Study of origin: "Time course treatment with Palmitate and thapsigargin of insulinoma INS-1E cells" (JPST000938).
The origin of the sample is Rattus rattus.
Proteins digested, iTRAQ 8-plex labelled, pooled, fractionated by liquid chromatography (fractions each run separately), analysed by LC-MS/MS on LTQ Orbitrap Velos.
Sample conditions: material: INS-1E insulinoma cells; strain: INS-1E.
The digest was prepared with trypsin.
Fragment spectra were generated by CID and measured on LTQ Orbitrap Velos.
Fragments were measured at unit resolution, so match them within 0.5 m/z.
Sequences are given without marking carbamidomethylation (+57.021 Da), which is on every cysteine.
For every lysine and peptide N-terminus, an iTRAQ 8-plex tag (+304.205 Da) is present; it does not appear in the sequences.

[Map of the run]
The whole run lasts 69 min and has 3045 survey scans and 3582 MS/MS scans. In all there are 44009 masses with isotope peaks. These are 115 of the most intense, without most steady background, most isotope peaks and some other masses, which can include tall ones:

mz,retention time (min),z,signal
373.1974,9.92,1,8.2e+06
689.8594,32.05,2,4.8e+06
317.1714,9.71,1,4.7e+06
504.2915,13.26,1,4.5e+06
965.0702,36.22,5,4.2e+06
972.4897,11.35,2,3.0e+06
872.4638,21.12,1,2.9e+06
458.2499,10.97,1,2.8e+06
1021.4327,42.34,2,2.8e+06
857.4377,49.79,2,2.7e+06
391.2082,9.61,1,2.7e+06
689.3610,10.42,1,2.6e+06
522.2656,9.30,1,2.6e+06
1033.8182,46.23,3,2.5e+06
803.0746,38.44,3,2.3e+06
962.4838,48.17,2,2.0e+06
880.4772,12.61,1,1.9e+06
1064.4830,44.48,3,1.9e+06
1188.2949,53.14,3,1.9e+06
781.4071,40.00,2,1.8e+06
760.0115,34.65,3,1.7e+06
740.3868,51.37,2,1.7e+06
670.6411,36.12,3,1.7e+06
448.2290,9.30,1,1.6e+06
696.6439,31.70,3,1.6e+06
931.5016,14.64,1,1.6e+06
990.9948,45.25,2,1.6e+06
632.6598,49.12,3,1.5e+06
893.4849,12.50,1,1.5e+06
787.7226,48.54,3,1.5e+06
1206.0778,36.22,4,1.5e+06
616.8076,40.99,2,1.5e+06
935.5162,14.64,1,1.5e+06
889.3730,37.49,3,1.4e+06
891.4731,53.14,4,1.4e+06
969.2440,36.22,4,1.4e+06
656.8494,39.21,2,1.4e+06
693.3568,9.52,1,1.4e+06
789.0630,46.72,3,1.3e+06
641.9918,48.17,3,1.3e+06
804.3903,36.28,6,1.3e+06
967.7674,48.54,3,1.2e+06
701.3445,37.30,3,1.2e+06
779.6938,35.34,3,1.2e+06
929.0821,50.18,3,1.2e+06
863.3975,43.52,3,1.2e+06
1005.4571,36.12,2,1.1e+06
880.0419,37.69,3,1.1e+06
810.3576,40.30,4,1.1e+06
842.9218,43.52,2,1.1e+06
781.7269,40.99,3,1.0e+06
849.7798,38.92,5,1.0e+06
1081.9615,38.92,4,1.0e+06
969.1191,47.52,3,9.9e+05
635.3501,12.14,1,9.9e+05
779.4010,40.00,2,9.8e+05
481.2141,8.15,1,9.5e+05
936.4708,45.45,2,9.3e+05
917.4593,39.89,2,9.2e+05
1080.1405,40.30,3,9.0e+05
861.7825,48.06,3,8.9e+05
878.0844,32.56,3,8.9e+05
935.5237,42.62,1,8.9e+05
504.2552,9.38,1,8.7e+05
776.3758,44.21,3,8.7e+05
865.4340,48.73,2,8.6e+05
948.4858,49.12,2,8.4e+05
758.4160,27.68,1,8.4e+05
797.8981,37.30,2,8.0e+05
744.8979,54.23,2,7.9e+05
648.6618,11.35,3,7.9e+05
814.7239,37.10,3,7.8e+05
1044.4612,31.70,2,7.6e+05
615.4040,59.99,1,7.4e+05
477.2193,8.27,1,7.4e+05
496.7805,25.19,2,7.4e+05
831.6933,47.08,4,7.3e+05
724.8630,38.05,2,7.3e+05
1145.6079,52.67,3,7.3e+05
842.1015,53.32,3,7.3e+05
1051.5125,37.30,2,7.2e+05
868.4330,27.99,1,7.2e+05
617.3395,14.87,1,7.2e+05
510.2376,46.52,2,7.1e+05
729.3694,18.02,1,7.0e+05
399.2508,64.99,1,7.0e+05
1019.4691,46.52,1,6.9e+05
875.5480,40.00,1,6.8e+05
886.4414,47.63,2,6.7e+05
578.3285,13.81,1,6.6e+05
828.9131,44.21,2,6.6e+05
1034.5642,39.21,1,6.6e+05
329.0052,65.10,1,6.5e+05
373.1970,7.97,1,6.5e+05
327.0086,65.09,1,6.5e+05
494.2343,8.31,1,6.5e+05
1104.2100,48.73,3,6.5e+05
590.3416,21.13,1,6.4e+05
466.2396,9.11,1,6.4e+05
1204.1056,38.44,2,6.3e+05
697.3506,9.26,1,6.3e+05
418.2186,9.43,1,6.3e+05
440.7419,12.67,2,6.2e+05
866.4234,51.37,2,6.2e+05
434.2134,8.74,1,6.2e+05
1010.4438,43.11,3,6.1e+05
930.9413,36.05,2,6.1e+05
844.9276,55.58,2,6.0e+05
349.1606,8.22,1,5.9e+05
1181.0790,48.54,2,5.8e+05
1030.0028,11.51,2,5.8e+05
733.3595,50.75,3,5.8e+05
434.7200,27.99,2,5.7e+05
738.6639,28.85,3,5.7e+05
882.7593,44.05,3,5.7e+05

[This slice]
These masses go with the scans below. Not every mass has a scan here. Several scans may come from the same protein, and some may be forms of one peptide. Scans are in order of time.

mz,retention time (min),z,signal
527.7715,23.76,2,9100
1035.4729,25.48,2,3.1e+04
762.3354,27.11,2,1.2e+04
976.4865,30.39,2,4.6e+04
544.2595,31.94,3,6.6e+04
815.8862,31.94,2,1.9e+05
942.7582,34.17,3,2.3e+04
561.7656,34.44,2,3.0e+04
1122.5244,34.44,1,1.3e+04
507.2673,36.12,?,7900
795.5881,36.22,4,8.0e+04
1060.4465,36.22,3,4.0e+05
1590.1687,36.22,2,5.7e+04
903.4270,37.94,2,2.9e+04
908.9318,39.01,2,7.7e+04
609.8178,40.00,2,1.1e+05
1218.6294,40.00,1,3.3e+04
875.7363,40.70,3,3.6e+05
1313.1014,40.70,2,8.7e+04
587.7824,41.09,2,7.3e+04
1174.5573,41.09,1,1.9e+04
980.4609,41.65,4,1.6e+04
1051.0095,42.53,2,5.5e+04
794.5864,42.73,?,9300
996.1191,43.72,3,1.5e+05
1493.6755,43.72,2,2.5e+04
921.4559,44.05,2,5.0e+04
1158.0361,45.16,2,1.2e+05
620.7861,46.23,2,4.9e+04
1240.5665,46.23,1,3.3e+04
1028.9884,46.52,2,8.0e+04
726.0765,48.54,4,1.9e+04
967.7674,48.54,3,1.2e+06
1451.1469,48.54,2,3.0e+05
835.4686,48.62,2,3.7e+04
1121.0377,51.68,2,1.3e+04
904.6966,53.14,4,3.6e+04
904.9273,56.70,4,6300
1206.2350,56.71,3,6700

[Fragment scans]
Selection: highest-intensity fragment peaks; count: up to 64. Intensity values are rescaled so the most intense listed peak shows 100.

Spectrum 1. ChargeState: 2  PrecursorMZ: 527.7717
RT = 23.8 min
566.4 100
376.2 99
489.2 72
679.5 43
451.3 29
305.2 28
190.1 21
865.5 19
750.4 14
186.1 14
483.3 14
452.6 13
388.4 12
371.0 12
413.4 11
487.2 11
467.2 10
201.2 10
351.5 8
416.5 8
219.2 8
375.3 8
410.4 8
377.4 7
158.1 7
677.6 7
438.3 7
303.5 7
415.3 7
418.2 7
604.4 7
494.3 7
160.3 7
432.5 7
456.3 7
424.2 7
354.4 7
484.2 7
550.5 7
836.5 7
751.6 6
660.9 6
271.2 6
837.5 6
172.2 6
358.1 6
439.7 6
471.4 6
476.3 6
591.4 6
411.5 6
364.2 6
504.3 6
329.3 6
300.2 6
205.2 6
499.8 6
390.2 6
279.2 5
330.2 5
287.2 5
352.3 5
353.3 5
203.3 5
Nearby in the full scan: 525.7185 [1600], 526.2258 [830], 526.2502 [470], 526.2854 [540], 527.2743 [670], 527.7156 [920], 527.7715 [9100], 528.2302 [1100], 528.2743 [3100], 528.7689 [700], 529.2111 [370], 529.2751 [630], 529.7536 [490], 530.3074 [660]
Peak identities: -
Leading candidate: no peptide assigned

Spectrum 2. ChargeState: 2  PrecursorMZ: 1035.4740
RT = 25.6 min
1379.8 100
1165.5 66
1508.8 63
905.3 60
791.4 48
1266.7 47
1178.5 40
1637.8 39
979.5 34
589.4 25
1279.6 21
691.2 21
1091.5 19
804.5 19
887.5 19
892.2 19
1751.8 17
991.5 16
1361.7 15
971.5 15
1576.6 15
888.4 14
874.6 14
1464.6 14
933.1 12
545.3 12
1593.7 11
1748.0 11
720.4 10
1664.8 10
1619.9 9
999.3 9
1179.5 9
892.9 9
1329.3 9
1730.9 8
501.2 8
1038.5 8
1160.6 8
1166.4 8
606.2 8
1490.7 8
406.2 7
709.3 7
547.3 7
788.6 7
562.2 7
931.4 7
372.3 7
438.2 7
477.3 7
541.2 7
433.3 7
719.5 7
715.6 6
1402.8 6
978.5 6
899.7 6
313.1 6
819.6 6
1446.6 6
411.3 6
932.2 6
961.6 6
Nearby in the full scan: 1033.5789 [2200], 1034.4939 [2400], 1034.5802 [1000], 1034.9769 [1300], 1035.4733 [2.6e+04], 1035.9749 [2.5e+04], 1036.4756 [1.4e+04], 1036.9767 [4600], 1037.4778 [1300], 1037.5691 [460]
Peak identities:
y5: 433.3
y6 +E: 562.2
y7 +E: 691.2
y8 +L: 804.5
y9 +T: 905.3
y11 +GE: 1091.5
y12 +S: 1178.5
y13 +T: 1279.6
y15 +NA: 1464.6
y16 +E: 1593.7
y17 +A: 1664.8
b1 +T: 406.2
b2 +A: 477.3
b3 +E: 606.2
b4 +N: 720.4
b5 +A: 791.4
b7 +TS: 979.5
b9 +GE: 1165.5
b10 +T: 1266.7
b11 +L: 1379.8
b12 +E: 1508.8
b13 +E: 1637.8
b14 +N: 1751.8
y12-H2O: 1160.6
y15-H2O: 1446.6
y16-NH3: 1576.6
b6-H2O: 874.6
b7-H2O: 961.6
b11-H2O: 1361.7
b12-H2O: 1490.7
b13-H2O: 1619.9
b9 isotope: 1166.4
y12 isotope: 1179.5
Leading candidate: TAENATSGETLEENGAGD, confident

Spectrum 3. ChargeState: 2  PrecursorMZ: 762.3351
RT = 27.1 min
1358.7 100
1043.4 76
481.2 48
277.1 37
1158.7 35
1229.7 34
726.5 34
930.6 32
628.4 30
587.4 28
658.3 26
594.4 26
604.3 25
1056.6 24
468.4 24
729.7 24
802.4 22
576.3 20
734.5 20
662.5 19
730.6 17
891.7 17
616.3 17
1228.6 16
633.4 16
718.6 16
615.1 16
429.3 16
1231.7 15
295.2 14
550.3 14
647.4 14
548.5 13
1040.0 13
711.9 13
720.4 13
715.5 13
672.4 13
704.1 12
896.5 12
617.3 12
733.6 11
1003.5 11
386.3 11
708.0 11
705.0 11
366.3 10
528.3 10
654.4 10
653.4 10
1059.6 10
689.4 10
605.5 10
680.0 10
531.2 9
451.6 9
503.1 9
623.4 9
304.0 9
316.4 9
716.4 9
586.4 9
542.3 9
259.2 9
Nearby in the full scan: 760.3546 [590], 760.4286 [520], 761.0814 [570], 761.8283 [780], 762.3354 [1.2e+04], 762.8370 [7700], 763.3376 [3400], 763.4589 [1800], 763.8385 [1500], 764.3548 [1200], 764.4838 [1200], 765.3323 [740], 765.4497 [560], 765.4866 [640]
Peak identities:
y2 +EM[Oxidation]: 295.2
y3 +A: 366.3
y4 +D: 481.2
y5 +I: 594.4
y8 +SSQ: 896.5
y9 +C: 1056.6
b1 +Y: 468.4
b2 +C: 628.4
b3 +S: 715.5
b4 +S: 802.4
b5 +Q: 930.6
b6 +I: 1043.4
b7 +D: 1158.7
b8 +A: 1229.7
b9 +E: 1358.7
Leading candidate: YCSSQIDAEM[Oxidation], confident

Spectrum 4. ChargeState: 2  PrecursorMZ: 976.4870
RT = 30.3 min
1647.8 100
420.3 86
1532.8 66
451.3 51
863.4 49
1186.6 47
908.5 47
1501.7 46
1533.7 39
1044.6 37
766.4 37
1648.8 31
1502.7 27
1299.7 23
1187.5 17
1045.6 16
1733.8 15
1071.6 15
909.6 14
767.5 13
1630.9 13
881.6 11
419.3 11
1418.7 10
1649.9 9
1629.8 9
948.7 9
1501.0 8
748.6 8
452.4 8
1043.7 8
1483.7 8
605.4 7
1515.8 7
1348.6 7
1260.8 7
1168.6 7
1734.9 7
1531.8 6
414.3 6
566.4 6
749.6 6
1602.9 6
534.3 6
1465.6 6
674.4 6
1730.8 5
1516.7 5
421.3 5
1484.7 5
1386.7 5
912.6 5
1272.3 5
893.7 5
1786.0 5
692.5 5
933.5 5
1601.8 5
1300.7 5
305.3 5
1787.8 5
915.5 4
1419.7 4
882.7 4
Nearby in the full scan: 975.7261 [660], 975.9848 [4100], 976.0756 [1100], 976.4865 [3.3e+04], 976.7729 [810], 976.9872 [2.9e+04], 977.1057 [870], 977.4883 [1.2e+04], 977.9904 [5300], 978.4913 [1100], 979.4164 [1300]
Peak identities:
y1 +K: 451.3
y2 +D: 566.4
y4 +LS: 766.4
y5 +D: 881.6
y6 +Y: 1044.6
y8 +TD: 1260.8
y10 +AS: 1418.7
y11 +N[Deamidated]: 1533.7
b1 +N: 419.3
b2 +N[Deamidated]: 534.3
b3 +A: 605.4
b4 +S: 692.5
b6 +TD: 908.5
b7 +Y: 1071.6
b8 +D: 1186.6
b9 +L: 1299.7
b10 +S: 1386.7
b11 +D: 1501.7
y4-H2O: 748.6
y11-H2O: 1515.8
b8-H2O: 1168.6
b11-H2O: 1483.7
y1 isotope: 452.4
y4 isotope: 767.5
y5 isotope: 882.7
b6 isotope: 909.6
y6 isotope: 1045.6
b8 isotope: 1187.5
b9 isotope: 1300.7
y10 isotope: 1419.7
b11 isotope: 1502.7
Leading candidate: NN[Deamidated]ASTDYDLSDK, leaning; or N[Deamidated]NASTDYDLSDK, doubtful
The doubt is over which residue is modified.

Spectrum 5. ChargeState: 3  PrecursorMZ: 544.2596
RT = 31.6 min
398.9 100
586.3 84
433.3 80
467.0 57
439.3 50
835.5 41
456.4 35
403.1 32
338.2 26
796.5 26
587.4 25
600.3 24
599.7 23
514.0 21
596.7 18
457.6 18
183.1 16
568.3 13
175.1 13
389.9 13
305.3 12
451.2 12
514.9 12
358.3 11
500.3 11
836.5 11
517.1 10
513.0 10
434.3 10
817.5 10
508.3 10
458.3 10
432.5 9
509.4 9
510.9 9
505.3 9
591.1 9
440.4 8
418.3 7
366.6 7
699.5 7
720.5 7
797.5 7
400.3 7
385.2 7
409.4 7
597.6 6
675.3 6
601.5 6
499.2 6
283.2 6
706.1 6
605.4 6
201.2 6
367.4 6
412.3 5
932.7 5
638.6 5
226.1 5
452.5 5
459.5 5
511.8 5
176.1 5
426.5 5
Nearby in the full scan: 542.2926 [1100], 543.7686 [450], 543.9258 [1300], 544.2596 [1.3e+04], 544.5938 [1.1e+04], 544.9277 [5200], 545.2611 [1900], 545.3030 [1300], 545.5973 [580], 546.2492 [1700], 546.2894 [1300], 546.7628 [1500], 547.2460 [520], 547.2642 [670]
Peak identities:
y1 +R: 175.1
y2 +Y: 338.2
y3 +T: 439.3
y4 +M[Oxidation]: 586.3
y5 +L: 699.5
y6 +P: 796.5
y6++: 398.9
y7++ +D: 456.4
y8++ +D: 514.0
y10++ +N[Deamidated]G: 599.7
b1 +Q: 433.3
b3 +N[Deamidated]G: 605.4
b4 +D: 720.5
b5 +D: 835.5
b5++: 418.3
b6++ +P: 467.0
b8++ +LM[Oxidation]: 596.7
y4-H2O: 568.3
y6-H2O++: 389.9
b5-H2O++: 409.4
b1 isotope: 434.3
y3 isotope: 440.4
y6 isotope: 797.5
b5 isotope: 836.5
Leading candidate: QN[Deamidated]GDDPLM[Oxidation]TYR, fairly confident

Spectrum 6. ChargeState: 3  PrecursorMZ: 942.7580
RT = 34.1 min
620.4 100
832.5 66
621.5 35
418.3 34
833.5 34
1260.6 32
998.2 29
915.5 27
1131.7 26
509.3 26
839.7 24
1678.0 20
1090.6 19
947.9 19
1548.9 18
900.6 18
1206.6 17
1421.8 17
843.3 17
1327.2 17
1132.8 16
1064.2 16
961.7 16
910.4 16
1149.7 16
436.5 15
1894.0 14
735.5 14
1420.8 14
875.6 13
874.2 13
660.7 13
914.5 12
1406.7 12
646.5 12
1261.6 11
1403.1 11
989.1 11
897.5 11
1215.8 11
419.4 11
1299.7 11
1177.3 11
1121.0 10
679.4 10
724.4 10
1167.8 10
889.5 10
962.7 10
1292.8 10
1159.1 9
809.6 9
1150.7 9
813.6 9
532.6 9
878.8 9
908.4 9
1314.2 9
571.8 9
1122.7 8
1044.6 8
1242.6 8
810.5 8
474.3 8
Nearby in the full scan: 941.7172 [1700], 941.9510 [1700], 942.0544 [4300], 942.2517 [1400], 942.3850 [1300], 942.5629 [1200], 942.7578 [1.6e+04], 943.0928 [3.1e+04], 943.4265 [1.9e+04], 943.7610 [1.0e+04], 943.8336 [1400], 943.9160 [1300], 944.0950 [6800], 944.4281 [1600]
Peak identities:
y4: 436.5
y6 +PS: 620.4
y7 +D: 735.5
y11: 1149.7
y13 +QE: 1406.7
b3 +IGG: 532.6
b5 +GG: 646.5
b8 +GEE: 961.7
b9 +E: 1090.6
b11 +DS: 1292.8
b12 +Q: 1420.8
b13 +Q: 1548.9
b14 +E: 1678.0
b14++: 839.7
b16 +SE: 1894.0
b16++: 947.9
y9-H2O: 915.5
y10-H2O: 1044.6
y11-H2O: 1131.7
y23-H2O++: 1167.8
b15-H2O++: 874.2
b22-H2O++: 1215.8
b1 or y4-H2O: 418.3
y8 or b7: 832.5
b17-H2O++ or y18-H2O++: 989.1
y18++ or b17++: 998.2
y6 isotope: 621.5
b8 isotope: 962.7
y11-H2O isotope: 1132.8
y11 isotope: 1150.7
Leading candidate: IGGGGGEEEDSQQESETPDPSGGFR, confident

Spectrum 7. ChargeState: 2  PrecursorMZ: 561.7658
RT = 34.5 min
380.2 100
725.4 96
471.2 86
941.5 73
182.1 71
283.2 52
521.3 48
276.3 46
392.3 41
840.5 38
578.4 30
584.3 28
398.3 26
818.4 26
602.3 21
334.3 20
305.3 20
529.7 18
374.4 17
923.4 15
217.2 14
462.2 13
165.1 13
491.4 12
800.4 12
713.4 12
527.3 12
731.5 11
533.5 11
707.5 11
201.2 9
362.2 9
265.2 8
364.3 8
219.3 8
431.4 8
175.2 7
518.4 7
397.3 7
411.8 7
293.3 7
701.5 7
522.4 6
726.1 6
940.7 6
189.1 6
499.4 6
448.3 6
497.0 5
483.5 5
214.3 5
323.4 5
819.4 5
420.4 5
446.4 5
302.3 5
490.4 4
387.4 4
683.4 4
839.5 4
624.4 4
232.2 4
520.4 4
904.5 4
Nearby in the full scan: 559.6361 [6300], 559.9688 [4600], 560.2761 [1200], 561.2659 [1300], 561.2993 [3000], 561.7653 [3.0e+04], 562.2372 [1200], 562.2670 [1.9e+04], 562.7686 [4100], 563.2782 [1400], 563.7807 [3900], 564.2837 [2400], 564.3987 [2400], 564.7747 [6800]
Peak identities:
y1 +Y: 182.1
y2 +T: 283.2
y3 +D: 398.3
y5 +GF: 602.3
y6 +E: 731.5
b1 +S: 392.3
b2 +E: 521.3
b3 +G: 578.4
b4 +F: 725.4
b5 +D: 840.5
b6 +T: 941.5
y1-NH3: 165.1
y2-H2O: 265.2
y3-H2O: 380.2
y4-H2O: 527.3
y5-H2O: 584.3
y6-H2O: 713.4
a1: 364.3
b2 isotope: 522.4
Leading candidate: SEGFDTY, confident

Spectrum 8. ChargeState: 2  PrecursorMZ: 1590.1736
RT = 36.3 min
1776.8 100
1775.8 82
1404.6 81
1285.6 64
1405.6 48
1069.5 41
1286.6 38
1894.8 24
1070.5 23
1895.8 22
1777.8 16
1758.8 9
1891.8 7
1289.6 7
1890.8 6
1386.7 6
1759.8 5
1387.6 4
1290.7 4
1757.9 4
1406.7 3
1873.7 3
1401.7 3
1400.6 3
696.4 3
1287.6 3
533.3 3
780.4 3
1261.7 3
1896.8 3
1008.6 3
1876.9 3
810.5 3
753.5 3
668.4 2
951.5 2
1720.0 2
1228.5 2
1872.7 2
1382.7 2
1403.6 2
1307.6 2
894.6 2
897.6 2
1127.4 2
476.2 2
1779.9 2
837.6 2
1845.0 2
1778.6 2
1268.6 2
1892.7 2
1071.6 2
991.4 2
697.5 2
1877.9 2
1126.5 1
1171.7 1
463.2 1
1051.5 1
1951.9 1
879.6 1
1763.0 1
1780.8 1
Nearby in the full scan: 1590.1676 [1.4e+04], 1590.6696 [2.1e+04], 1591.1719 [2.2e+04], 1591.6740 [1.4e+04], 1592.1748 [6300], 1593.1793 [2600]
Peak identities:
y8: 780.4
y11 +GGG: 951.5
y12 +G: 1008.6
y14 +GY: 1228.5
y15 +G: 1285.6
y16 +D: 1400.6
y20: 1775.8
y21 +N[Deamidated]: 1890.8
b4: 533.3
b5 +Y: 696.4
b6 +G: 753.5
b7 +G: 810.5
b10 +SGD: 1069.5
b12 +GY: 1289.6
b13 +N[Deamidated]: 1404.6
b18: 1894.8
b19 +G: 1951.9
y16-H2O: 1382.7
y20-NH3: 1758.8
y21-H2O: 1872.7
y21-NH3: 1873.7
b10-H2O: 1051.5
b13-H2O: 1386.7
b18-H2O: 1876.9
a5: 668.4
a12: 1261.7
b5 isotope: 697.5
b10 isotope: 1070.5
y15 isotope: 1286.6
b12 isotope: 1290.7
y16 isotope: 1401.7
b13 isotope: 1405.6
y20-NH3 isotope: 1759.8
y20 isotope: 1776.8
y21 isotope: 1891.8
b18 isotope: 1895.8
Leading candidate: GGGGYGGSGDGYN[Deamidated]GFGNDGGYGGGGPGYSGGSR, fairly confident

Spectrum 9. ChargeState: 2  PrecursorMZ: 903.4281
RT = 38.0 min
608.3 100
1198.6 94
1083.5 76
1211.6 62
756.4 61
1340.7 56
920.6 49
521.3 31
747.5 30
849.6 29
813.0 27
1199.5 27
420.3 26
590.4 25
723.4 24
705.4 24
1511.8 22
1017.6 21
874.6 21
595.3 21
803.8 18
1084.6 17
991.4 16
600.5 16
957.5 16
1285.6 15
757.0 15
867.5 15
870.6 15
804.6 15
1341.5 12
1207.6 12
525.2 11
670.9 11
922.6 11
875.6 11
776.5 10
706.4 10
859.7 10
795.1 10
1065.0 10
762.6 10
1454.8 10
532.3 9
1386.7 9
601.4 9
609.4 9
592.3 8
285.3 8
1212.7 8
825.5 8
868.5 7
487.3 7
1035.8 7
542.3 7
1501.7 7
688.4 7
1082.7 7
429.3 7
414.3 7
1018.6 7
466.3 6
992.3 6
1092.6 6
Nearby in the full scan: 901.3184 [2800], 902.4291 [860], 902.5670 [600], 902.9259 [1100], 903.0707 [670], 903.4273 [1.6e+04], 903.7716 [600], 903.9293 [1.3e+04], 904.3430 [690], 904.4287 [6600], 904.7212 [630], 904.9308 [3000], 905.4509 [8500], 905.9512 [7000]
Peak identities:
y5: 466.3
y6 +E: 595.3
y7 +Q: 723.4
y9 +AY: 957.5
y12 +PGS: 1198.6
y13 +S: 1285.6
y14 +T: 1386.7
b1 +D: 420.3
b2 +T: 521.3
b3 +S: 608.3
b4 +P: 705.4
b6 +GS: 849.6
b7 +A: 920.6
b8 +Y: 1083.5
b9 +Q: 1211.6
b10 +E: 1340.7
b12 +GG: 1454.8
b13 +G: 1511.8
b3-H2O: 590.4
b4-NH3: 688.4
b3 isotope: 609.4
b4 isotope: 706.4
b8 isotope: 1084.6
y12 isotope: 1199.5
b9 isotope: 1212.7
b10 isotope: 1341.5
Leading candidate: DTSPGSAYQEGGGLY, confident

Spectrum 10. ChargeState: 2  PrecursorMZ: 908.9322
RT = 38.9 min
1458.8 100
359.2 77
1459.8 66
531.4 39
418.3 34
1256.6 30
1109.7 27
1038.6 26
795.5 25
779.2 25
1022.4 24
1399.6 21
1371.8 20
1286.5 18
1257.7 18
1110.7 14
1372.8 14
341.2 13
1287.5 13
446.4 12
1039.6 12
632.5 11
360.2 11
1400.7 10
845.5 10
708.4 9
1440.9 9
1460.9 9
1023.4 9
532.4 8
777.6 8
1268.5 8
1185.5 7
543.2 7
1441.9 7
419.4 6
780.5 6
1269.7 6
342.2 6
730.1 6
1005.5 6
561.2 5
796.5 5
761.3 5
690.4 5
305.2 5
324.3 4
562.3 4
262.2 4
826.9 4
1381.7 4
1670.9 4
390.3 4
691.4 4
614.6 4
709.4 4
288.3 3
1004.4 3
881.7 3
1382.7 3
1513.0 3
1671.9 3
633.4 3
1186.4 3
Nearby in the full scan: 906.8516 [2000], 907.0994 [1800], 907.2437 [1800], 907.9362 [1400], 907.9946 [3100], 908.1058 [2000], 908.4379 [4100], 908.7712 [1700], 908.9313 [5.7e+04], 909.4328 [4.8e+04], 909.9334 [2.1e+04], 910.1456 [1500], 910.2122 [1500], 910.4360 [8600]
Peak identities:
y2 +DQ: 262.2
y3 +P: 359.2
y4 +S: 446.4
y5 +D: 561.2
y6 +M[Oxidation]: 708.4
y7 +A: 779.2
y9 +NE: 1022.4
y10 +Y: 1185.5
y11 +T: 1286.5
y12 +I: 1399.6
b1 +I: 418.3
b2 +I: 531.4
b3 +T: 632.5
b4 +Y: 795.5
b6 +NE: 1038.6
b7 +A: 1109.7
b8 +M[Oxidation]: 1256.6
b9 +D: 1371.8
b10 +S: 1458.8
b12 +PD: 1670.9
y3-H2O: 341.2
y5-H2O: 543.2
y6-H2O: 690.4
y7-H2O: 761.3
y9-H2O: 1004.4
y9-NH3: 1005.5
y11-H2O: 1268.5
y12-H2O: 1381.7
b3-H2O: 614.6
b4-H2O: 777.6
b10-H2O: 1440.9
a1: 390.3
a5: 881.7
y3 isotope: 360.2
b1 isotope: 419.4
b2 isotope: 532.4
b3 isotope: 633.4
y6 isotope: 709.4
b4 isotope: 796.5
y9 isotope: 1023.4
b6 isotope: 1039.6
b7 isotope: 1110.7
y10 isotope: 1186.4
b8 isotope: 1257.7
y11-H2O isotope: 1269.7
y11 isotope: 1287.5
b9 isotope: 1372.8
y12-H2O isotope: 1382.7
y12 isotope: 1400.7
b10-H2O isotope: 1441.9
b10 isotope: 1459.8
b12 isotope: 1671.9
Leading candidate: IITYNEAM[Oxidation]DSPDQ, confident

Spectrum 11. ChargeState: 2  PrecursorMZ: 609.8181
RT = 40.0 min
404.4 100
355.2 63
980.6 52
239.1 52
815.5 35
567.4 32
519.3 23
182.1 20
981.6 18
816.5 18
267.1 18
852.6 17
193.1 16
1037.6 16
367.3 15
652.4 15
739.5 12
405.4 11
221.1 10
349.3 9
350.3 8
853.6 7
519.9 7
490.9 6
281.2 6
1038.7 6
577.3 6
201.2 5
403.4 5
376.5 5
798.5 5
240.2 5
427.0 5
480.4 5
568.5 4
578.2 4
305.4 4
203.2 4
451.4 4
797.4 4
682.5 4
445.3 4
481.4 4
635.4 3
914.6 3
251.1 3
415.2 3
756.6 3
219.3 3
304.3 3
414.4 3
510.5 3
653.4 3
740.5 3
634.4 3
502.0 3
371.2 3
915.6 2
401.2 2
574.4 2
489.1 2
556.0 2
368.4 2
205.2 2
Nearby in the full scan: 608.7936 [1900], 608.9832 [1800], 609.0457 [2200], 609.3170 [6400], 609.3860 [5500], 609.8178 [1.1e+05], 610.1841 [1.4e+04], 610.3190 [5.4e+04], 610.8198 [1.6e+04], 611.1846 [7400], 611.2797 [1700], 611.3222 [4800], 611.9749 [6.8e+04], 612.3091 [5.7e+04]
Peak identities:
y1 +Y: 182.1
y2 +G: 239.1
y3 +Q: 367.3
y4 +L: 480.4
y6 +N[Deamidated]G: 652.4
y7 +Y: 815.5
b1 +V: 404.4
b2 +Y: 567.4
b3 +N[Deamidated]: 682.5
b4 +G: 739.5
b5 +L: 852.6
b6 +Q: 980.6
b7 +G: 1037.6
y2-H2O: 221.1
y3-H2O: 349.3
y6-H2O: 634.4
y7-H2O: 797.4
a1: 376.5
y3 isotope: 368.4
b1 isotope: 405.4
b2 isotope: 568.5
y6 isotope: 653.4
b4 isotope: 740.5
y7 isotope: 816.5
b5 isotope: 853.6
b6 isotope: 981.6
b7 isotope: 1038.7
Leading candidate: VYN[Deamidated]GLQGY, confident

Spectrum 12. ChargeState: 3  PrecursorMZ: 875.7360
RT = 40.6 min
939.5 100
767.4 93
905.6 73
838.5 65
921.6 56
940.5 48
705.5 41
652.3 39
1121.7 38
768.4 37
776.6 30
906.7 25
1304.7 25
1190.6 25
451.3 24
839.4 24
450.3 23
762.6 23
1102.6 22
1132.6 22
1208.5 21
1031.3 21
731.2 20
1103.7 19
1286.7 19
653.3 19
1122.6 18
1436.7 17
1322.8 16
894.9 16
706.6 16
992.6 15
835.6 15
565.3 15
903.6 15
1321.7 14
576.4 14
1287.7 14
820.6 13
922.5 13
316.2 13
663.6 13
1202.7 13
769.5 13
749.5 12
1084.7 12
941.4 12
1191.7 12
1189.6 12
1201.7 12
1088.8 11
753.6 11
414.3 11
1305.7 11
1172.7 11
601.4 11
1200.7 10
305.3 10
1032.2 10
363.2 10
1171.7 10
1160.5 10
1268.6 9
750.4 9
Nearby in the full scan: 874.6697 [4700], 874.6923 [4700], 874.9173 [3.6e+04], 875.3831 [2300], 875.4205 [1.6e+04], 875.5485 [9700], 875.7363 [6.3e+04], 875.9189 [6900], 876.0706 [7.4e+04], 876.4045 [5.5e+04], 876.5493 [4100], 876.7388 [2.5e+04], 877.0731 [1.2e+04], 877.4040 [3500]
Peak identities:
y3 +TSR: 363.2
y4 +S: 450.3
y5 +D: 565.3
y6 +S: 652.3
y7 +D: 767.4
y8 +A: 838.5
y9 +T: 939.5
y10 +Y: 1102.6
y11 +S: 1189.6
y12 +D: 1304.7
b3 +SAL: 576.4
b4 +E: 705.5
b5 +A: 776.6
b6 +E: 905.6
b7 +S: 992.6
b8 +E: 1121.7
b9 +S: 1208.5
b10 +L: 1321.7
b11 +D: 1436.7
b12++ +S: 762.6
b17++: 1031.3
b18++ +D: 1088.8
b9-H2O: 1190.6
y6 isotope: 653.3
b4 isotope: 706.6
y7 isotope: 768.4
y8 isotope: 839.4
b6 isotope: 906.7
y9 isotope: 940.5
b8 isotope: 1122.6
b9-H2O isotope: 1191.7
y12 isotope: 1305.7
Leading candidate: SALEAESESLDSYTADSDSTSR, confident

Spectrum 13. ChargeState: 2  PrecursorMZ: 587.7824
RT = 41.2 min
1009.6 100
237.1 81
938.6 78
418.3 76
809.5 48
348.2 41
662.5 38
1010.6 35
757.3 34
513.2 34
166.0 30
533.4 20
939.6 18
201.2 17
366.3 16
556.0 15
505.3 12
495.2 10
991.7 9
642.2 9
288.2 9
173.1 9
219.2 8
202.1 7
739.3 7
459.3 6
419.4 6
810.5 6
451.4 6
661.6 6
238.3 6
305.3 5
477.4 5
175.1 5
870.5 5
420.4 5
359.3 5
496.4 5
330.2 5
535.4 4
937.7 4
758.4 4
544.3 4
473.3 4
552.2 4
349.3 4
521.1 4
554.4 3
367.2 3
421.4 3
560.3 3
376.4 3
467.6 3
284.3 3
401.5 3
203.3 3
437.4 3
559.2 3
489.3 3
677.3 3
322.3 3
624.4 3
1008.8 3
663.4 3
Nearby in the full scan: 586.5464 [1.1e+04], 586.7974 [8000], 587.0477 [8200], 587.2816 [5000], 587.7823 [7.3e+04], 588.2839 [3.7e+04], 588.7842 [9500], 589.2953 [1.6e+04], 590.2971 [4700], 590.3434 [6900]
Peak identities:
y1 +M[Oxidation]: 166.0
y2 +A: 237.1
y3 +E: 366.3
y4 +F: 513.2
y5 +E: 642.2
y6 +D: 757.3
b1 +I: 418.3
b2 +D: 533.4
b3 +E: 662.5
b4 +F: 809.5
b5 +E: 938.6
b6 +A: 1009.6
y2-H2O: 219.2
y4-H2O: 495.2
y5-H2O: 624.4
y6-H2O: 739.3
b6-H2O: 991.7
a2: 505.3
y3 isotope: 367.2
b1 isotope: 419.4
b3 isotope: 663.4
y6 isotope: 758.4
b4 isotope: 810.5
b5 isotope: 939.6
b6 isotope: 1010.6
Leading candidate: IDEFEAM[Oxidation], fairly confident

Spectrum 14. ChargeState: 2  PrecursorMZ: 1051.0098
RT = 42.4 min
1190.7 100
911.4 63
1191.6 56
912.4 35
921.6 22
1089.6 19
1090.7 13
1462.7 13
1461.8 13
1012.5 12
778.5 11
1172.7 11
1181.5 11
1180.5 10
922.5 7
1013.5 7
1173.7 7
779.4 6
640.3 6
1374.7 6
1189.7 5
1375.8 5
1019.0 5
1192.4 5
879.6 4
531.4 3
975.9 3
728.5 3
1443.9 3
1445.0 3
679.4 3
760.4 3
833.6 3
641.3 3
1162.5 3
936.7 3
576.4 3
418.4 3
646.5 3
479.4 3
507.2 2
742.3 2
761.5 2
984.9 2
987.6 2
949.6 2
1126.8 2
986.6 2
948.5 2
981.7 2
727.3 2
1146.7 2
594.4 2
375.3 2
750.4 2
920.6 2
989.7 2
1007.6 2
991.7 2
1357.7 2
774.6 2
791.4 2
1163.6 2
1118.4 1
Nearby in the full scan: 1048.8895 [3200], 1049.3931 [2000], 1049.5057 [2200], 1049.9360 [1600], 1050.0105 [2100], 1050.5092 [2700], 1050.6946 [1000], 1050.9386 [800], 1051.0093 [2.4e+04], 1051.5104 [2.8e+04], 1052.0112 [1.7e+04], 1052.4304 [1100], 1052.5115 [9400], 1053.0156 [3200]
Peak identities:
y5: 640.3
y6 +S: 727.3
y8 +PS: 911.4
y9 +T: 1012.5
y11 +PA: 1180.5
b1 +I: 418.4
b2 +L: 531.4
b3 +D: 646.5
b5 +QM[Oxidation]: 921.6
b7 +PA: 1089.6
b8 +T: 1190.7
b10 +PS: 1374.7
b11 +S: 1461.8
y11-H2O: 1162.5
b8-H2O: 1172.7
b10-NH3: 1357.7
b11-H2O: 1443.9
y5 isotope: 641.3
y8 isotope: 912.4
b5 isotope: 922.5
y9 isotope: 1013.5
b7 isotope: 1090.7
y11-H2O isotope: 1163.6
b8 isotope: 1191.6
b10 isotope: 1375.8
b11-H2O isotope: 1445.0
b11 isotope: 1462.7
Leading candidate: ILDQM[Oxidation]PATPSSPM[Oxidation]YVD, confident

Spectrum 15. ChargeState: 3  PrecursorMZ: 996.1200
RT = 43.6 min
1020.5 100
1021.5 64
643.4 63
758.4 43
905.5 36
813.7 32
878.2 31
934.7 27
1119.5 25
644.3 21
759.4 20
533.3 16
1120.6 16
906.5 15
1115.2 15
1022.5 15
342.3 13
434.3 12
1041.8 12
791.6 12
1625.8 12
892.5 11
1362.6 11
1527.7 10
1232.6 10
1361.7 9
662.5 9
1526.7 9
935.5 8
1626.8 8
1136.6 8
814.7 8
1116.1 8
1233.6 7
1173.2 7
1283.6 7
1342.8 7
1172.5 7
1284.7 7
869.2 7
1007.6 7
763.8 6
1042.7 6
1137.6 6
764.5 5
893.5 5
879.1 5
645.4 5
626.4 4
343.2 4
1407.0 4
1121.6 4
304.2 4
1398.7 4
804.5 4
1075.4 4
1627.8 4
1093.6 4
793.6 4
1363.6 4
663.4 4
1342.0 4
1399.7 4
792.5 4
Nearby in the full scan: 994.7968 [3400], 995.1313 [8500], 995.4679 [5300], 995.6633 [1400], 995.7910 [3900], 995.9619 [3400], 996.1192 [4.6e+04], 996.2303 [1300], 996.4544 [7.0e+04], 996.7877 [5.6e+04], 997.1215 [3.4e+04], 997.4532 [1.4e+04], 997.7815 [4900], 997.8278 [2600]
Peak identities:
y2 +ER: 304.2
y5 +PNQ: 643.4
y6 +D: 758.4
y7 +F: 905.5
y8 +D: 1020.5
y9 +V: 1119.5
y10 +L: 1232.6
y11 +E: 1361.7
b1 +E: 434.3
b2 +V: 533.3
b3 +E: 662.5
b4 +E: 791.6
b5 +T: 892.5
b6 +D: 1007.6
b7 +E: 1136.6
b8 +M[Oxidation]: 1283.6
b9 +D: 1398.7
b10 +Q: 1526.7
b11 +V: 1625.8
b11++: 813.7
b12++ +E: 878.2
b13++ +L: 934.7
b15++ +VD: 1041.8
b16++ +F: 1115.2
y5-NH3: 626.4
b11-H2O++: 804.5
b3 isotope: 663.4
y6 isotope: 759.4
b4 isotope: 792.5
b5 isotope: 893.5
y7 isotope: 906.5
y8 isotope: 1021.5
y9 isotope: 1120.6
b7 isotope: 1137.6
y10 isotope: 1233.6
b8 isotope: 1284.7
b9 isotope: 1399.7
b10 isotope: 1527.7
b11 isotope: 1626.8
Leading candidate: EVEETDEM[Oxidation]DQVELVDFDPNQER, confident

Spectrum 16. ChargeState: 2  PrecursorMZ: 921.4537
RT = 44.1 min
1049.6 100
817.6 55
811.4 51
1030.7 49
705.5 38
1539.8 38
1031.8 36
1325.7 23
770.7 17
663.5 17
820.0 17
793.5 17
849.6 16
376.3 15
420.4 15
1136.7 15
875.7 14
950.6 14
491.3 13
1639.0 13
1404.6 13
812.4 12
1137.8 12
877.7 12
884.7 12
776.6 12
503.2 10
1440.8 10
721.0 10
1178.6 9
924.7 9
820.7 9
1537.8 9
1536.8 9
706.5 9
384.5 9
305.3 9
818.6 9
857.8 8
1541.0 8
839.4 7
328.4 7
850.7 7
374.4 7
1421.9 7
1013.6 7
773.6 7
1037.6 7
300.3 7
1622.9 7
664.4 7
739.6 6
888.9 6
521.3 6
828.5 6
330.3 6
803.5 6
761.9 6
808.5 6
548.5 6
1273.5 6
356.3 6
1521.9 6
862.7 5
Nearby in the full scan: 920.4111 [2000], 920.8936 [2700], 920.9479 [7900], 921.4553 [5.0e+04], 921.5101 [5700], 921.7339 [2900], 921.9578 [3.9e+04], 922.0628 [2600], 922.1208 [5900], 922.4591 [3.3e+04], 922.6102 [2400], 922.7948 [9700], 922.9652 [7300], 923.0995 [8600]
Peak identities:
y3 +NSR: 376.3
y4 +D: 491.3
y6 +LT: 705.5
y7 +D: 820.7
y9 +IP: 1030.7
y12 +EFD: 1421.9
b1 +D: 420.4
b4 +EFD: 811.4
b5 +I: 924.7
b7 +PD: 1136.7
y7-NH3: 803.5
y9-NH3: 1013.6
b4-H2O: 793.5
a2: 521.3
a12: 1639.0
y6 isotope: 706.5
b4 isotope: 812.4
y9 isotope: 1031.8
b7 isotope: 1137.8
Leading candidate: DEFDIPDLTDNSR with an M+1 precursor, fairly confident

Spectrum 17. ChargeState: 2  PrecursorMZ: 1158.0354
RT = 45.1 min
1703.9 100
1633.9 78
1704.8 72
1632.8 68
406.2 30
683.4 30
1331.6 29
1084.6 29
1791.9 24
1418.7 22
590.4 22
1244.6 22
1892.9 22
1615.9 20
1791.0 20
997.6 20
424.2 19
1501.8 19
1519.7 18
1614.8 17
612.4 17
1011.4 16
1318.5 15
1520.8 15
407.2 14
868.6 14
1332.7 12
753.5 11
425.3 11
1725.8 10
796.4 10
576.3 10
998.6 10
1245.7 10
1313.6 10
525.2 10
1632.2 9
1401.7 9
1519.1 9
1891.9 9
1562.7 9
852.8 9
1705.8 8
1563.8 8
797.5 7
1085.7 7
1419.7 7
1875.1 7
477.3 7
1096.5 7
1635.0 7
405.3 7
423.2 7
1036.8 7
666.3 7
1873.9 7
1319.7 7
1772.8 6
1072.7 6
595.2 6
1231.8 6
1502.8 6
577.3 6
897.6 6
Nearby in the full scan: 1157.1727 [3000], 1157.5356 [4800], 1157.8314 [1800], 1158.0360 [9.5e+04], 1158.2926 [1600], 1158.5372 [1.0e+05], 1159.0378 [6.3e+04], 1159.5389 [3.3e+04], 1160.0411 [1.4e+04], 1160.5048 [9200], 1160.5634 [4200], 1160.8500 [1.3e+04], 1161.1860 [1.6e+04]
Peak identities:
y4: 424.2
y5 +T: 525.2
y6 +S: 612.4
y7 +A: 683.4
y8 +L: 796.4
y9 +T: 897.6
y13: 1318.5
y15 +DE: 1562.7
y16 +Y: 1725.8
b1 +T: 406.2
b2 +A: 477.3
b3 +L: 590.4
b4 +Y: 753.5
b5 +D: 868.6
b6 +E: 997.6
b7 +S: 1084.6
b8 +C: 1244.6
b9 +S: 1331.6
b10 +S: 1418.7
b11 +T: 1519.7
b12 +L: 1632.8
b13 +A: 1703.9
b14 +S: 1791.0
b15 +T: 1891.9
y6-NH3: 595.2
y7-NH3: 666.3
b9-H2O: 1313.6
b11-H2O: 1501.8
b12-H2O: 1614.8
b14-H2O: 1772.8
b15-H2O: 1873.9
b6 isotope: 998.6
b7 isotope: 1085.7
b8 isotope: 1245.7
y13 isotope: 1319.7
b9 isotope: 1332.7
b10 isotope: 1419.7
b11-H2O isotope: 1502.8
b11 isotope: 1520.8
y15 isotope: 1563.8
b12-H2O isotope: 1615.9
b12 isotope: 1633.9
b13 isotope: 1704.8
b14 isotope: 1791.9
Leading candidate: TALYDESCSSTLASTFSNG, confident

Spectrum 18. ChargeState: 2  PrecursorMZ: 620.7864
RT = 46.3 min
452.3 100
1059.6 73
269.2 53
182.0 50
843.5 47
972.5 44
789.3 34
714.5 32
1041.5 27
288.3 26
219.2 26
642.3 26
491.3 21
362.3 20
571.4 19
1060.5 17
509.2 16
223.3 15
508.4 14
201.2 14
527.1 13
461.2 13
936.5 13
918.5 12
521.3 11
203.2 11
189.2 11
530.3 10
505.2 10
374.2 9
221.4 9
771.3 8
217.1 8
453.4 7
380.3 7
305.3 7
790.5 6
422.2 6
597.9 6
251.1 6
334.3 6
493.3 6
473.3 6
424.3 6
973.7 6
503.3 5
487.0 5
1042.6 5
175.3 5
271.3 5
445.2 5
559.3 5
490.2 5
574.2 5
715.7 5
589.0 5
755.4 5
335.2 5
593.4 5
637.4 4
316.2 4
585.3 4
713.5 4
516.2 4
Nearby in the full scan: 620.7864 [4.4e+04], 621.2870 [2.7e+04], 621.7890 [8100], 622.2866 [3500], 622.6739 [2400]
Peak identities:
y1 +Y: 182.0
y2 +S: 269.2
y4 +EE: 527.1
y5 +D: 642.3
y6 +F: 789.3
b1 +F: 452.3
b3 +FD: 714.5
b4 +E: 843.5
b5 +E: 972.5
b6 +S: 1059.6
y4-H2O: 509.2
y6-H2O: 771.3
b6-H2O: 1041.5
a1: 424.3
a2: 571.4
b1 isotope: 453.4
b3 isotope: 715.7
y6 isotope: 790.5
b5 isotope: 973.7
b6 isotope: 1060.5
Leading candidate: FFDEESY, confident

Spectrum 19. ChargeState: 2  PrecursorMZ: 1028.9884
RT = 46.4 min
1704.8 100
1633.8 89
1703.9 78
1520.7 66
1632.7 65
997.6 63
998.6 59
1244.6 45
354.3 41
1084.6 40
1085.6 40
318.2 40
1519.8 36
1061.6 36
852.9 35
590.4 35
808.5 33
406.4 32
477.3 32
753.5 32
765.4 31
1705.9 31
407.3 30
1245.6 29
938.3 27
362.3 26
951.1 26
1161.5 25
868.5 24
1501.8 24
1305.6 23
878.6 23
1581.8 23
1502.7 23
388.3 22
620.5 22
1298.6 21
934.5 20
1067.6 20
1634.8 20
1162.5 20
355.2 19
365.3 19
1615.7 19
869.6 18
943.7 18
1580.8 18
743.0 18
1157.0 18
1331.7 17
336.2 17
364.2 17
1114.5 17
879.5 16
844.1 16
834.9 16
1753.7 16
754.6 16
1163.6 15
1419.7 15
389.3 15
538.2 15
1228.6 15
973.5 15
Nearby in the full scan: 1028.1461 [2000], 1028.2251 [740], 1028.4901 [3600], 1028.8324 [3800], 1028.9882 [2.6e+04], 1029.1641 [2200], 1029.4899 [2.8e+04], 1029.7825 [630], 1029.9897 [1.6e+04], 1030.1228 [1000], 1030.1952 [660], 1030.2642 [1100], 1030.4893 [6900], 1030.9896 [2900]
Against scan 17, this peptide measures about 258.09 Da lighter. Shared peaks include that scan's b5, b6, b7, b8, b9, b11, b12 and b13. Shifted by that mass: that scan's y6 to 354.3 (y3 here), y8 to 538.2 (y5 here).
Peak identities:
y3 +STF: 354.3
y5 +LA: 538.2
y9: 973.5
y14: 1580.8
b1 +T: 406.4
b2 +A: 477.3
b3 +L: 590.4
b4 +Y: 753.5
b5 +D: 868.5
b6 +E: 997.6
b7 +S: 1084.6
b8 +C: 1244.6
b9 +S: 1331.7
b11 +ST: 1519.8
b12 +L: 1632.7
b13 +A: 1703.9
y3-H2O: 336.2
b7-NH3: 1067.6
b11-H2O: 1501.8
b4 isotope: 754.6
b8 isotope: 1245.6
b11-H2O isotope: 1502.7
b13 isotope: 1704.8
Leading candidate: TALYDESCSSTLASTF, confident

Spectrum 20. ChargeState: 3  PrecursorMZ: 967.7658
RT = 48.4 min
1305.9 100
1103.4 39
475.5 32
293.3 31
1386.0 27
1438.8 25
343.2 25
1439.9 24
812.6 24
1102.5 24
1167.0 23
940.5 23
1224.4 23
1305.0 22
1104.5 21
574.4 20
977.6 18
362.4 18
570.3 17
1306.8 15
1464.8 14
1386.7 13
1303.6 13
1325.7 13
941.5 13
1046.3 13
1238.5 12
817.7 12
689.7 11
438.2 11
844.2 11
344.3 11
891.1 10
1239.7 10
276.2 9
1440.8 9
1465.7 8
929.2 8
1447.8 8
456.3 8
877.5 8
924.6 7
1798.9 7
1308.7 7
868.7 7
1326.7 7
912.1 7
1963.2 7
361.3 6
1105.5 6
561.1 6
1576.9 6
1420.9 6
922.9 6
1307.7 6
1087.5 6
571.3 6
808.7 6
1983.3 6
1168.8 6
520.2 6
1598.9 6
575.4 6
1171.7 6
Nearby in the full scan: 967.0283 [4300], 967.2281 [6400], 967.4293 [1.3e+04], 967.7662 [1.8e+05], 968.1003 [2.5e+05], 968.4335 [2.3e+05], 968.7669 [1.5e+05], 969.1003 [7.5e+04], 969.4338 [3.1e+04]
Peak identities:
y2 +CN: 293.3
y3 +Y: 456.3
y4 +N: 570.3
y6 +LE: 812.6
y7 +Q: 940.5
y8 +Y: 1103.4
y10 +SL: 1303.6
y12 +IC: 1576.9
b1 +G: 362.4
b2 +I: 475.5
b3 +V: 574.4
b4 +D: 689.7
b6 +QC: 977.6
b8 +CT: 1238.5
b9 +S: 1325.7
b10 +I: 1438.8
b11 +C: 1598.9
b13 +SL: 1798.9
b16++ +YQL: 1102.5
b17++ +E: 1167.0
b19++ +NY: 1305.0
y2-NH3: 276.2
y3-H2O: 438.2
b9-NH3: 1308.7
b10-H2O: 1420.9
b13-H2O++: 891.1
y4 isotope: 571.3
b3 isotope: 575.4
y7 isotope: 941.5
y8 isotope: 1104.5
b8 isotope: 1239.7
b9 isotope: 1326.7
b10 isotope: 1439.9
Leading candidate: GIVDQCCTSICSLYQLENYCN, confident

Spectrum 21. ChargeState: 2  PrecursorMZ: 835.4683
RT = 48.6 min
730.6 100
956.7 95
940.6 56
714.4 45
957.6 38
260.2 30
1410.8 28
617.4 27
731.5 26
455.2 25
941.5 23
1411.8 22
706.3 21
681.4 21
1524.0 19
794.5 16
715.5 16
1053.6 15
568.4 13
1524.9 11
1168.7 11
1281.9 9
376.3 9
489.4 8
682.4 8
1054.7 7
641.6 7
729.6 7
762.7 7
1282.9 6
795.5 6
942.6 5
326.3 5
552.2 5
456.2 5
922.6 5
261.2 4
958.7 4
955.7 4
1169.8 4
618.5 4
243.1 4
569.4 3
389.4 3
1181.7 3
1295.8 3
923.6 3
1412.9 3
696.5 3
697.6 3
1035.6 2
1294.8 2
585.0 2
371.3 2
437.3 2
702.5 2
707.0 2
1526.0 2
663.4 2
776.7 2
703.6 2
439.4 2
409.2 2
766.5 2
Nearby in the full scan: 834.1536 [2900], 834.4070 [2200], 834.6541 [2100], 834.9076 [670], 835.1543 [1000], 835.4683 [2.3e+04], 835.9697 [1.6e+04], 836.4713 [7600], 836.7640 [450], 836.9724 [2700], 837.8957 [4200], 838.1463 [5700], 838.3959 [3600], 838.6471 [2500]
Peak identities:
y2 +IQ: 260.2
y3 +E: 389.4
y6 +PDL: 714.4
y8 +PE: 940.6
y9 +L: 1053.6
y10 +Q: 1181.7
y11 +L: 1294.8
b1 +A: 376.3
b2 +L: 489.4
b4 +QL: 730.6
b6 +PE: 956.7
b8 +PD: 1168.7
b9 +L: 1281.9
b10 +E: 1410.8
b11 +I: 1524.0
y2-NH3: 243.1
y3-H2O: 371.3
y6-H2O: 696.5
y8-H2O: 922.6
y9-H2O: 1035.6
a4: 702.5
y5 or b3: 617.4
y6 isotope: 715.5
b4 isotope: 731.5
y8-H2O isotope: 923.6
y8 isotope: 941.5
b6 isotope: 957.6
y9 isotope: 1054.7
b8 isotope: 1169.8
b9 isotope: 1282.9
b10 isotope: 1411.8
b11 isotope: 1524.9
Leading candidate: ALQLPEPDLEIQ, confident

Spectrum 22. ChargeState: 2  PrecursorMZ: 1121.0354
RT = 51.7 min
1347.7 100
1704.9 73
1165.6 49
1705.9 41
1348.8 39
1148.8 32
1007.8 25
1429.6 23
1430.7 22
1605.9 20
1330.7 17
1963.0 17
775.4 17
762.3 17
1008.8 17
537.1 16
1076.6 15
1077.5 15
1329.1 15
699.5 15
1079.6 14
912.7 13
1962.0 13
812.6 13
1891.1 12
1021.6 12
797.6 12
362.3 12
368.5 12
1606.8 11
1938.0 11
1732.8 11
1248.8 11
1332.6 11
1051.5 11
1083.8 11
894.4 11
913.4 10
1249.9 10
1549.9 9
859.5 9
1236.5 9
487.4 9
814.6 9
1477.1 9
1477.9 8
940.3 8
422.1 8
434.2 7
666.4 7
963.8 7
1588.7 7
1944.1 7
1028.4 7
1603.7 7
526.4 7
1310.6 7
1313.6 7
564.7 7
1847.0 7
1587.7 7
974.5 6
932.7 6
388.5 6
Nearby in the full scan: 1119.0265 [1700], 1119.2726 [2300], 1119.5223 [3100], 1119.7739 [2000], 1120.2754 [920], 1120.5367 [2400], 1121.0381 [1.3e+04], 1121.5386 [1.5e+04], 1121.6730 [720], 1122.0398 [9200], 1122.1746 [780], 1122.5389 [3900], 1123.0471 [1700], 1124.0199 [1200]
Peak identities:
y4: 422.1
y5 +D: 537.1
y8 +EEV: 894.4
y11 +ATV: 1165.6
y13 +TY: 1429.6
y16 +GFV: 1732.8
b1 +G: 362.3
b5: 812.6
b6 +T: 913.4
b7 +Y: 1076.6
b9 +AT: 1248.8
b10 +V: 1347.7
b12 +EE: 1605.9
b13 +V: 1704.9
b15 +DA: 1891.1
b16 +A: 1962.0
y12-H2O: 1310.6
b12-H2O: 1587.7
b16-H2O: 1944.1
b9 isotope: 1249.9
b10 isotope: 1348.8
y13 isotope: 1430.7
b12-H2O isotope: 1588.7
b12 isotope: 1606.8
b13 isotope: 1705.9
b16 isotope: 1963.0
Leading candidate: GFGFVTYATVEEVDAAM[Oxidation]N, confident

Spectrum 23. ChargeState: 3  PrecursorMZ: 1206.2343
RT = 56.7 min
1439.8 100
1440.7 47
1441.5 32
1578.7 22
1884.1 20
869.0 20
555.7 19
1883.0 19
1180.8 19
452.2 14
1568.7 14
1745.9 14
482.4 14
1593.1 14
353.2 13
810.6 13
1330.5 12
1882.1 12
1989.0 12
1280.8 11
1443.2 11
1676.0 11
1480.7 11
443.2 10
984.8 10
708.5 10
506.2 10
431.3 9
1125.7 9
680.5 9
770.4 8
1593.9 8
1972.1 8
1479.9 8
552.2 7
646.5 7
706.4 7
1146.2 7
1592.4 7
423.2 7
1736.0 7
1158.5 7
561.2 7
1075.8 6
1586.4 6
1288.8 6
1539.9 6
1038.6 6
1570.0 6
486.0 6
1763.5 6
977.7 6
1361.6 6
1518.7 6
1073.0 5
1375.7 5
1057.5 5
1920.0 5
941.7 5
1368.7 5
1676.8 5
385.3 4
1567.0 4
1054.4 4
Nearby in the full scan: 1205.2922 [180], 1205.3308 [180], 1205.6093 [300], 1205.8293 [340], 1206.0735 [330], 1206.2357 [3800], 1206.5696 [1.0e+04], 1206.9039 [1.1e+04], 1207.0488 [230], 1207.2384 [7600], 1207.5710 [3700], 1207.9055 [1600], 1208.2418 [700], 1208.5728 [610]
Peak identities:
y6: 708.5
y12: 1439.8
y15 +PAQ: 1736.0
b4: 810.6
b6 +VE: 1038.6
b7++ +A: 555.7
b8 +A: 1180.8
b11 +VEA: 1479.9
b12 +L: 1593.1
b15 +SSD: 1882.1
b15++: 941.7
y4-NH3: 431.3
y17-H2O: 1920.0
y12 isotope: 1440.7
b12 isotope: 1593.9
Leading candidate: FTEQVEAAVEALSSDPAQPM[Oxidation]DENEFIDASR, fairly confident

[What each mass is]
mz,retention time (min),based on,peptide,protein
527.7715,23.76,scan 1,unassigned,-
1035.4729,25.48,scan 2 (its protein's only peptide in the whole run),TAENATSGETLEENGAGD,Pa2g4 (rests on one peptide)
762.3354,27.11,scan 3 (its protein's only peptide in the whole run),YCSSQIDAEM[Oxidation],Gc (rests on one peptide)
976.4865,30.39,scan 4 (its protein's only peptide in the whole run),NN[Deamidated]ASTDYDLSDK (site uncertain),Rpl3 (rests on one peptide)
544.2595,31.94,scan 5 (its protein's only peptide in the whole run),QN[Deamidated]GDDPLM[Oxidation]TYR,Lmna (rests on one peptide)
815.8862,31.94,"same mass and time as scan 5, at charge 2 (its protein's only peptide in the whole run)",QN[Deamidated]GDDPLM[Oxidation]TYR,Lmna (rests on one peptide)
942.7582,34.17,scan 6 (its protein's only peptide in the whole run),IGGGGGEEEDSQQESETPDPSGGFR,Nek9 (rests on one peptide)
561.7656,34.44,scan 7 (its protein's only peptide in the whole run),SEGFDTY,Pcna (rests on one peptide)
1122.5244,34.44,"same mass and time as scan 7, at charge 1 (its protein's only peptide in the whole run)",SEGFDTY,Pcna (rests on one peptide)
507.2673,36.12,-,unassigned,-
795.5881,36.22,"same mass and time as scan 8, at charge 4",GGGGYGGSGDGYN[Deamidated]GFGNDGGYGGGGPGYSGGSR,Hnrnpa1
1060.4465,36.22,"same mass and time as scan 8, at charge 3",GGGGYGGSGDGYN[Deamidated]GFGNDGGYGGGGPGYSGGSR,Hnrnpa1
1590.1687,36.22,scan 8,GGGGYGGSGDGYN[Deamidated]GFGNDGGYGGGGPGYSGGSR,Hnrnpa1
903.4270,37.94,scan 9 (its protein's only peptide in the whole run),DTSPGSAYQEGGGLY,Psmd1 (rests on one peptide)
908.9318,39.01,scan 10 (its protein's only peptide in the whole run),IITYNEAM[Oxidation]DSPDQ,Nufip2 (rests on one peptide)
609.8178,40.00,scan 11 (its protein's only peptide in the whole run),VYN[Deamidated]GLQGY,Dnajb11 (rests on one peptide)
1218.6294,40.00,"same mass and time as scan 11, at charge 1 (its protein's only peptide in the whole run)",VYN[Deamidated]GLQGY,Dnajb11 (rests on one peptide)
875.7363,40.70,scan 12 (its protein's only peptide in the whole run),SALEAESESLDSYTADSDSTSR,Sytl4 (rests on one peptide)
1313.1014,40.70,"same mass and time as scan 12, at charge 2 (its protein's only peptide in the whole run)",SALEAESESLDSYTADSDSTSR,Sytl4 (rests on one peptide)
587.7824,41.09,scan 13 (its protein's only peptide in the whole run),IDEFEAM[Oxidation],Ezr (rests on one peptide)
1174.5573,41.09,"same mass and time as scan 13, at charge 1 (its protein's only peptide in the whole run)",IDEFEAM[Oxidation],Ezr (rests on one peptide)
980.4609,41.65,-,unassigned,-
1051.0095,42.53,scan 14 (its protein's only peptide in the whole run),ILDQM[Oxidation]PATPSSPM[Oxidation]YVD,Map2k4 (rests on one peptide)
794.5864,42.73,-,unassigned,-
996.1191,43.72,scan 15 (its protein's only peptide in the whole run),EVEETDEM[Oxidation]DQVELVDFDPNQER,Dnaja1 (rests on one peptide)
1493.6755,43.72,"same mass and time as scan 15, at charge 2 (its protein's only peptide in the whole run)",EVEETDEM[Oxidation]DQVELVDFDPNQER,Dnaja1 (rests on one peptide)
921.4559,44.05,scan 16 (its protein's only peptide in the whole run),DEFDIPDLTDNSR with an M+1 precursor,Cdc42bpg (rests on one peptide)
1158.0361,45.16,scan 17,TALYDESCSSTLASTFSNG,Pcsk2
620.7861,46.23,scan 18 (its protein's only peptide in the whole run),FFDEESY,Ssr4 (rests on one peptide)
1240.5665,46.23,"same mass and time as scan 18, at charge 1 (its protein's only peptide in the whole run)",FFDEESY,Ssr4 (rests on one peptide)
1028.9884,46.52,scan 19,TALYDESCSSTLASTF,Pcsk2
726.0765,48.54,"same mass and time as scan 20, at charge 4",GIVDQCCTSICSLYQLENYCN,Ins1 (or a close relative)
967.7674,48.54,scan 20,GIVDQCCTSICSLYQLENYCN,Ins1 (or a close relative)
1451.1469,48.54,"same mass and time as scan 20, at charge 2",GIVDQCCTSICSLYQLENYCN,Ins1 (or a close relative)
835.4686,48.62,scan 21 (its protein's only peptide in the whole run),ALQLPEPDLEIQ,Tmem126a (rests on one peptide)
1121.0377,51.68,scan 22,GFGFVTYATVEEVDAAM[Oxidation]N,Hnrnpa1
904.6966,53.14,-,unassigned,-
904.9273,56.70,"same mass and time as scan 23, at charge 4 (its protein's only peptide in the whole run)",FTEQVEAAVEALSSDPAQPM[Oxidation]DENEFIDASR,Ctnna1 (rests on one peptide)
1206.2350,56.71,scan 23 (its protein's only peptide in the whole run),FTEQVEAAVEALSSDPAQPM[Oxidation]DENEFIDASR,Ctnna1 (rests on one peptide)

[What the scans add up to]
- Scans 8 and 22: 2 peptides of Heterogeneous nuclear ribonucleoprotein A1 (Hnrnpa1, A6KD00, Rattus norvegicus). These scans cover residues 56-73 and 233-265 of its 373 residues.
- Scans 17 and 19: 2 peptides of Neuroendocrine convertase 2 (Pcsk2, P28841, Rattus norvegicus). These scans cover residues 339-357 of its 637 residues.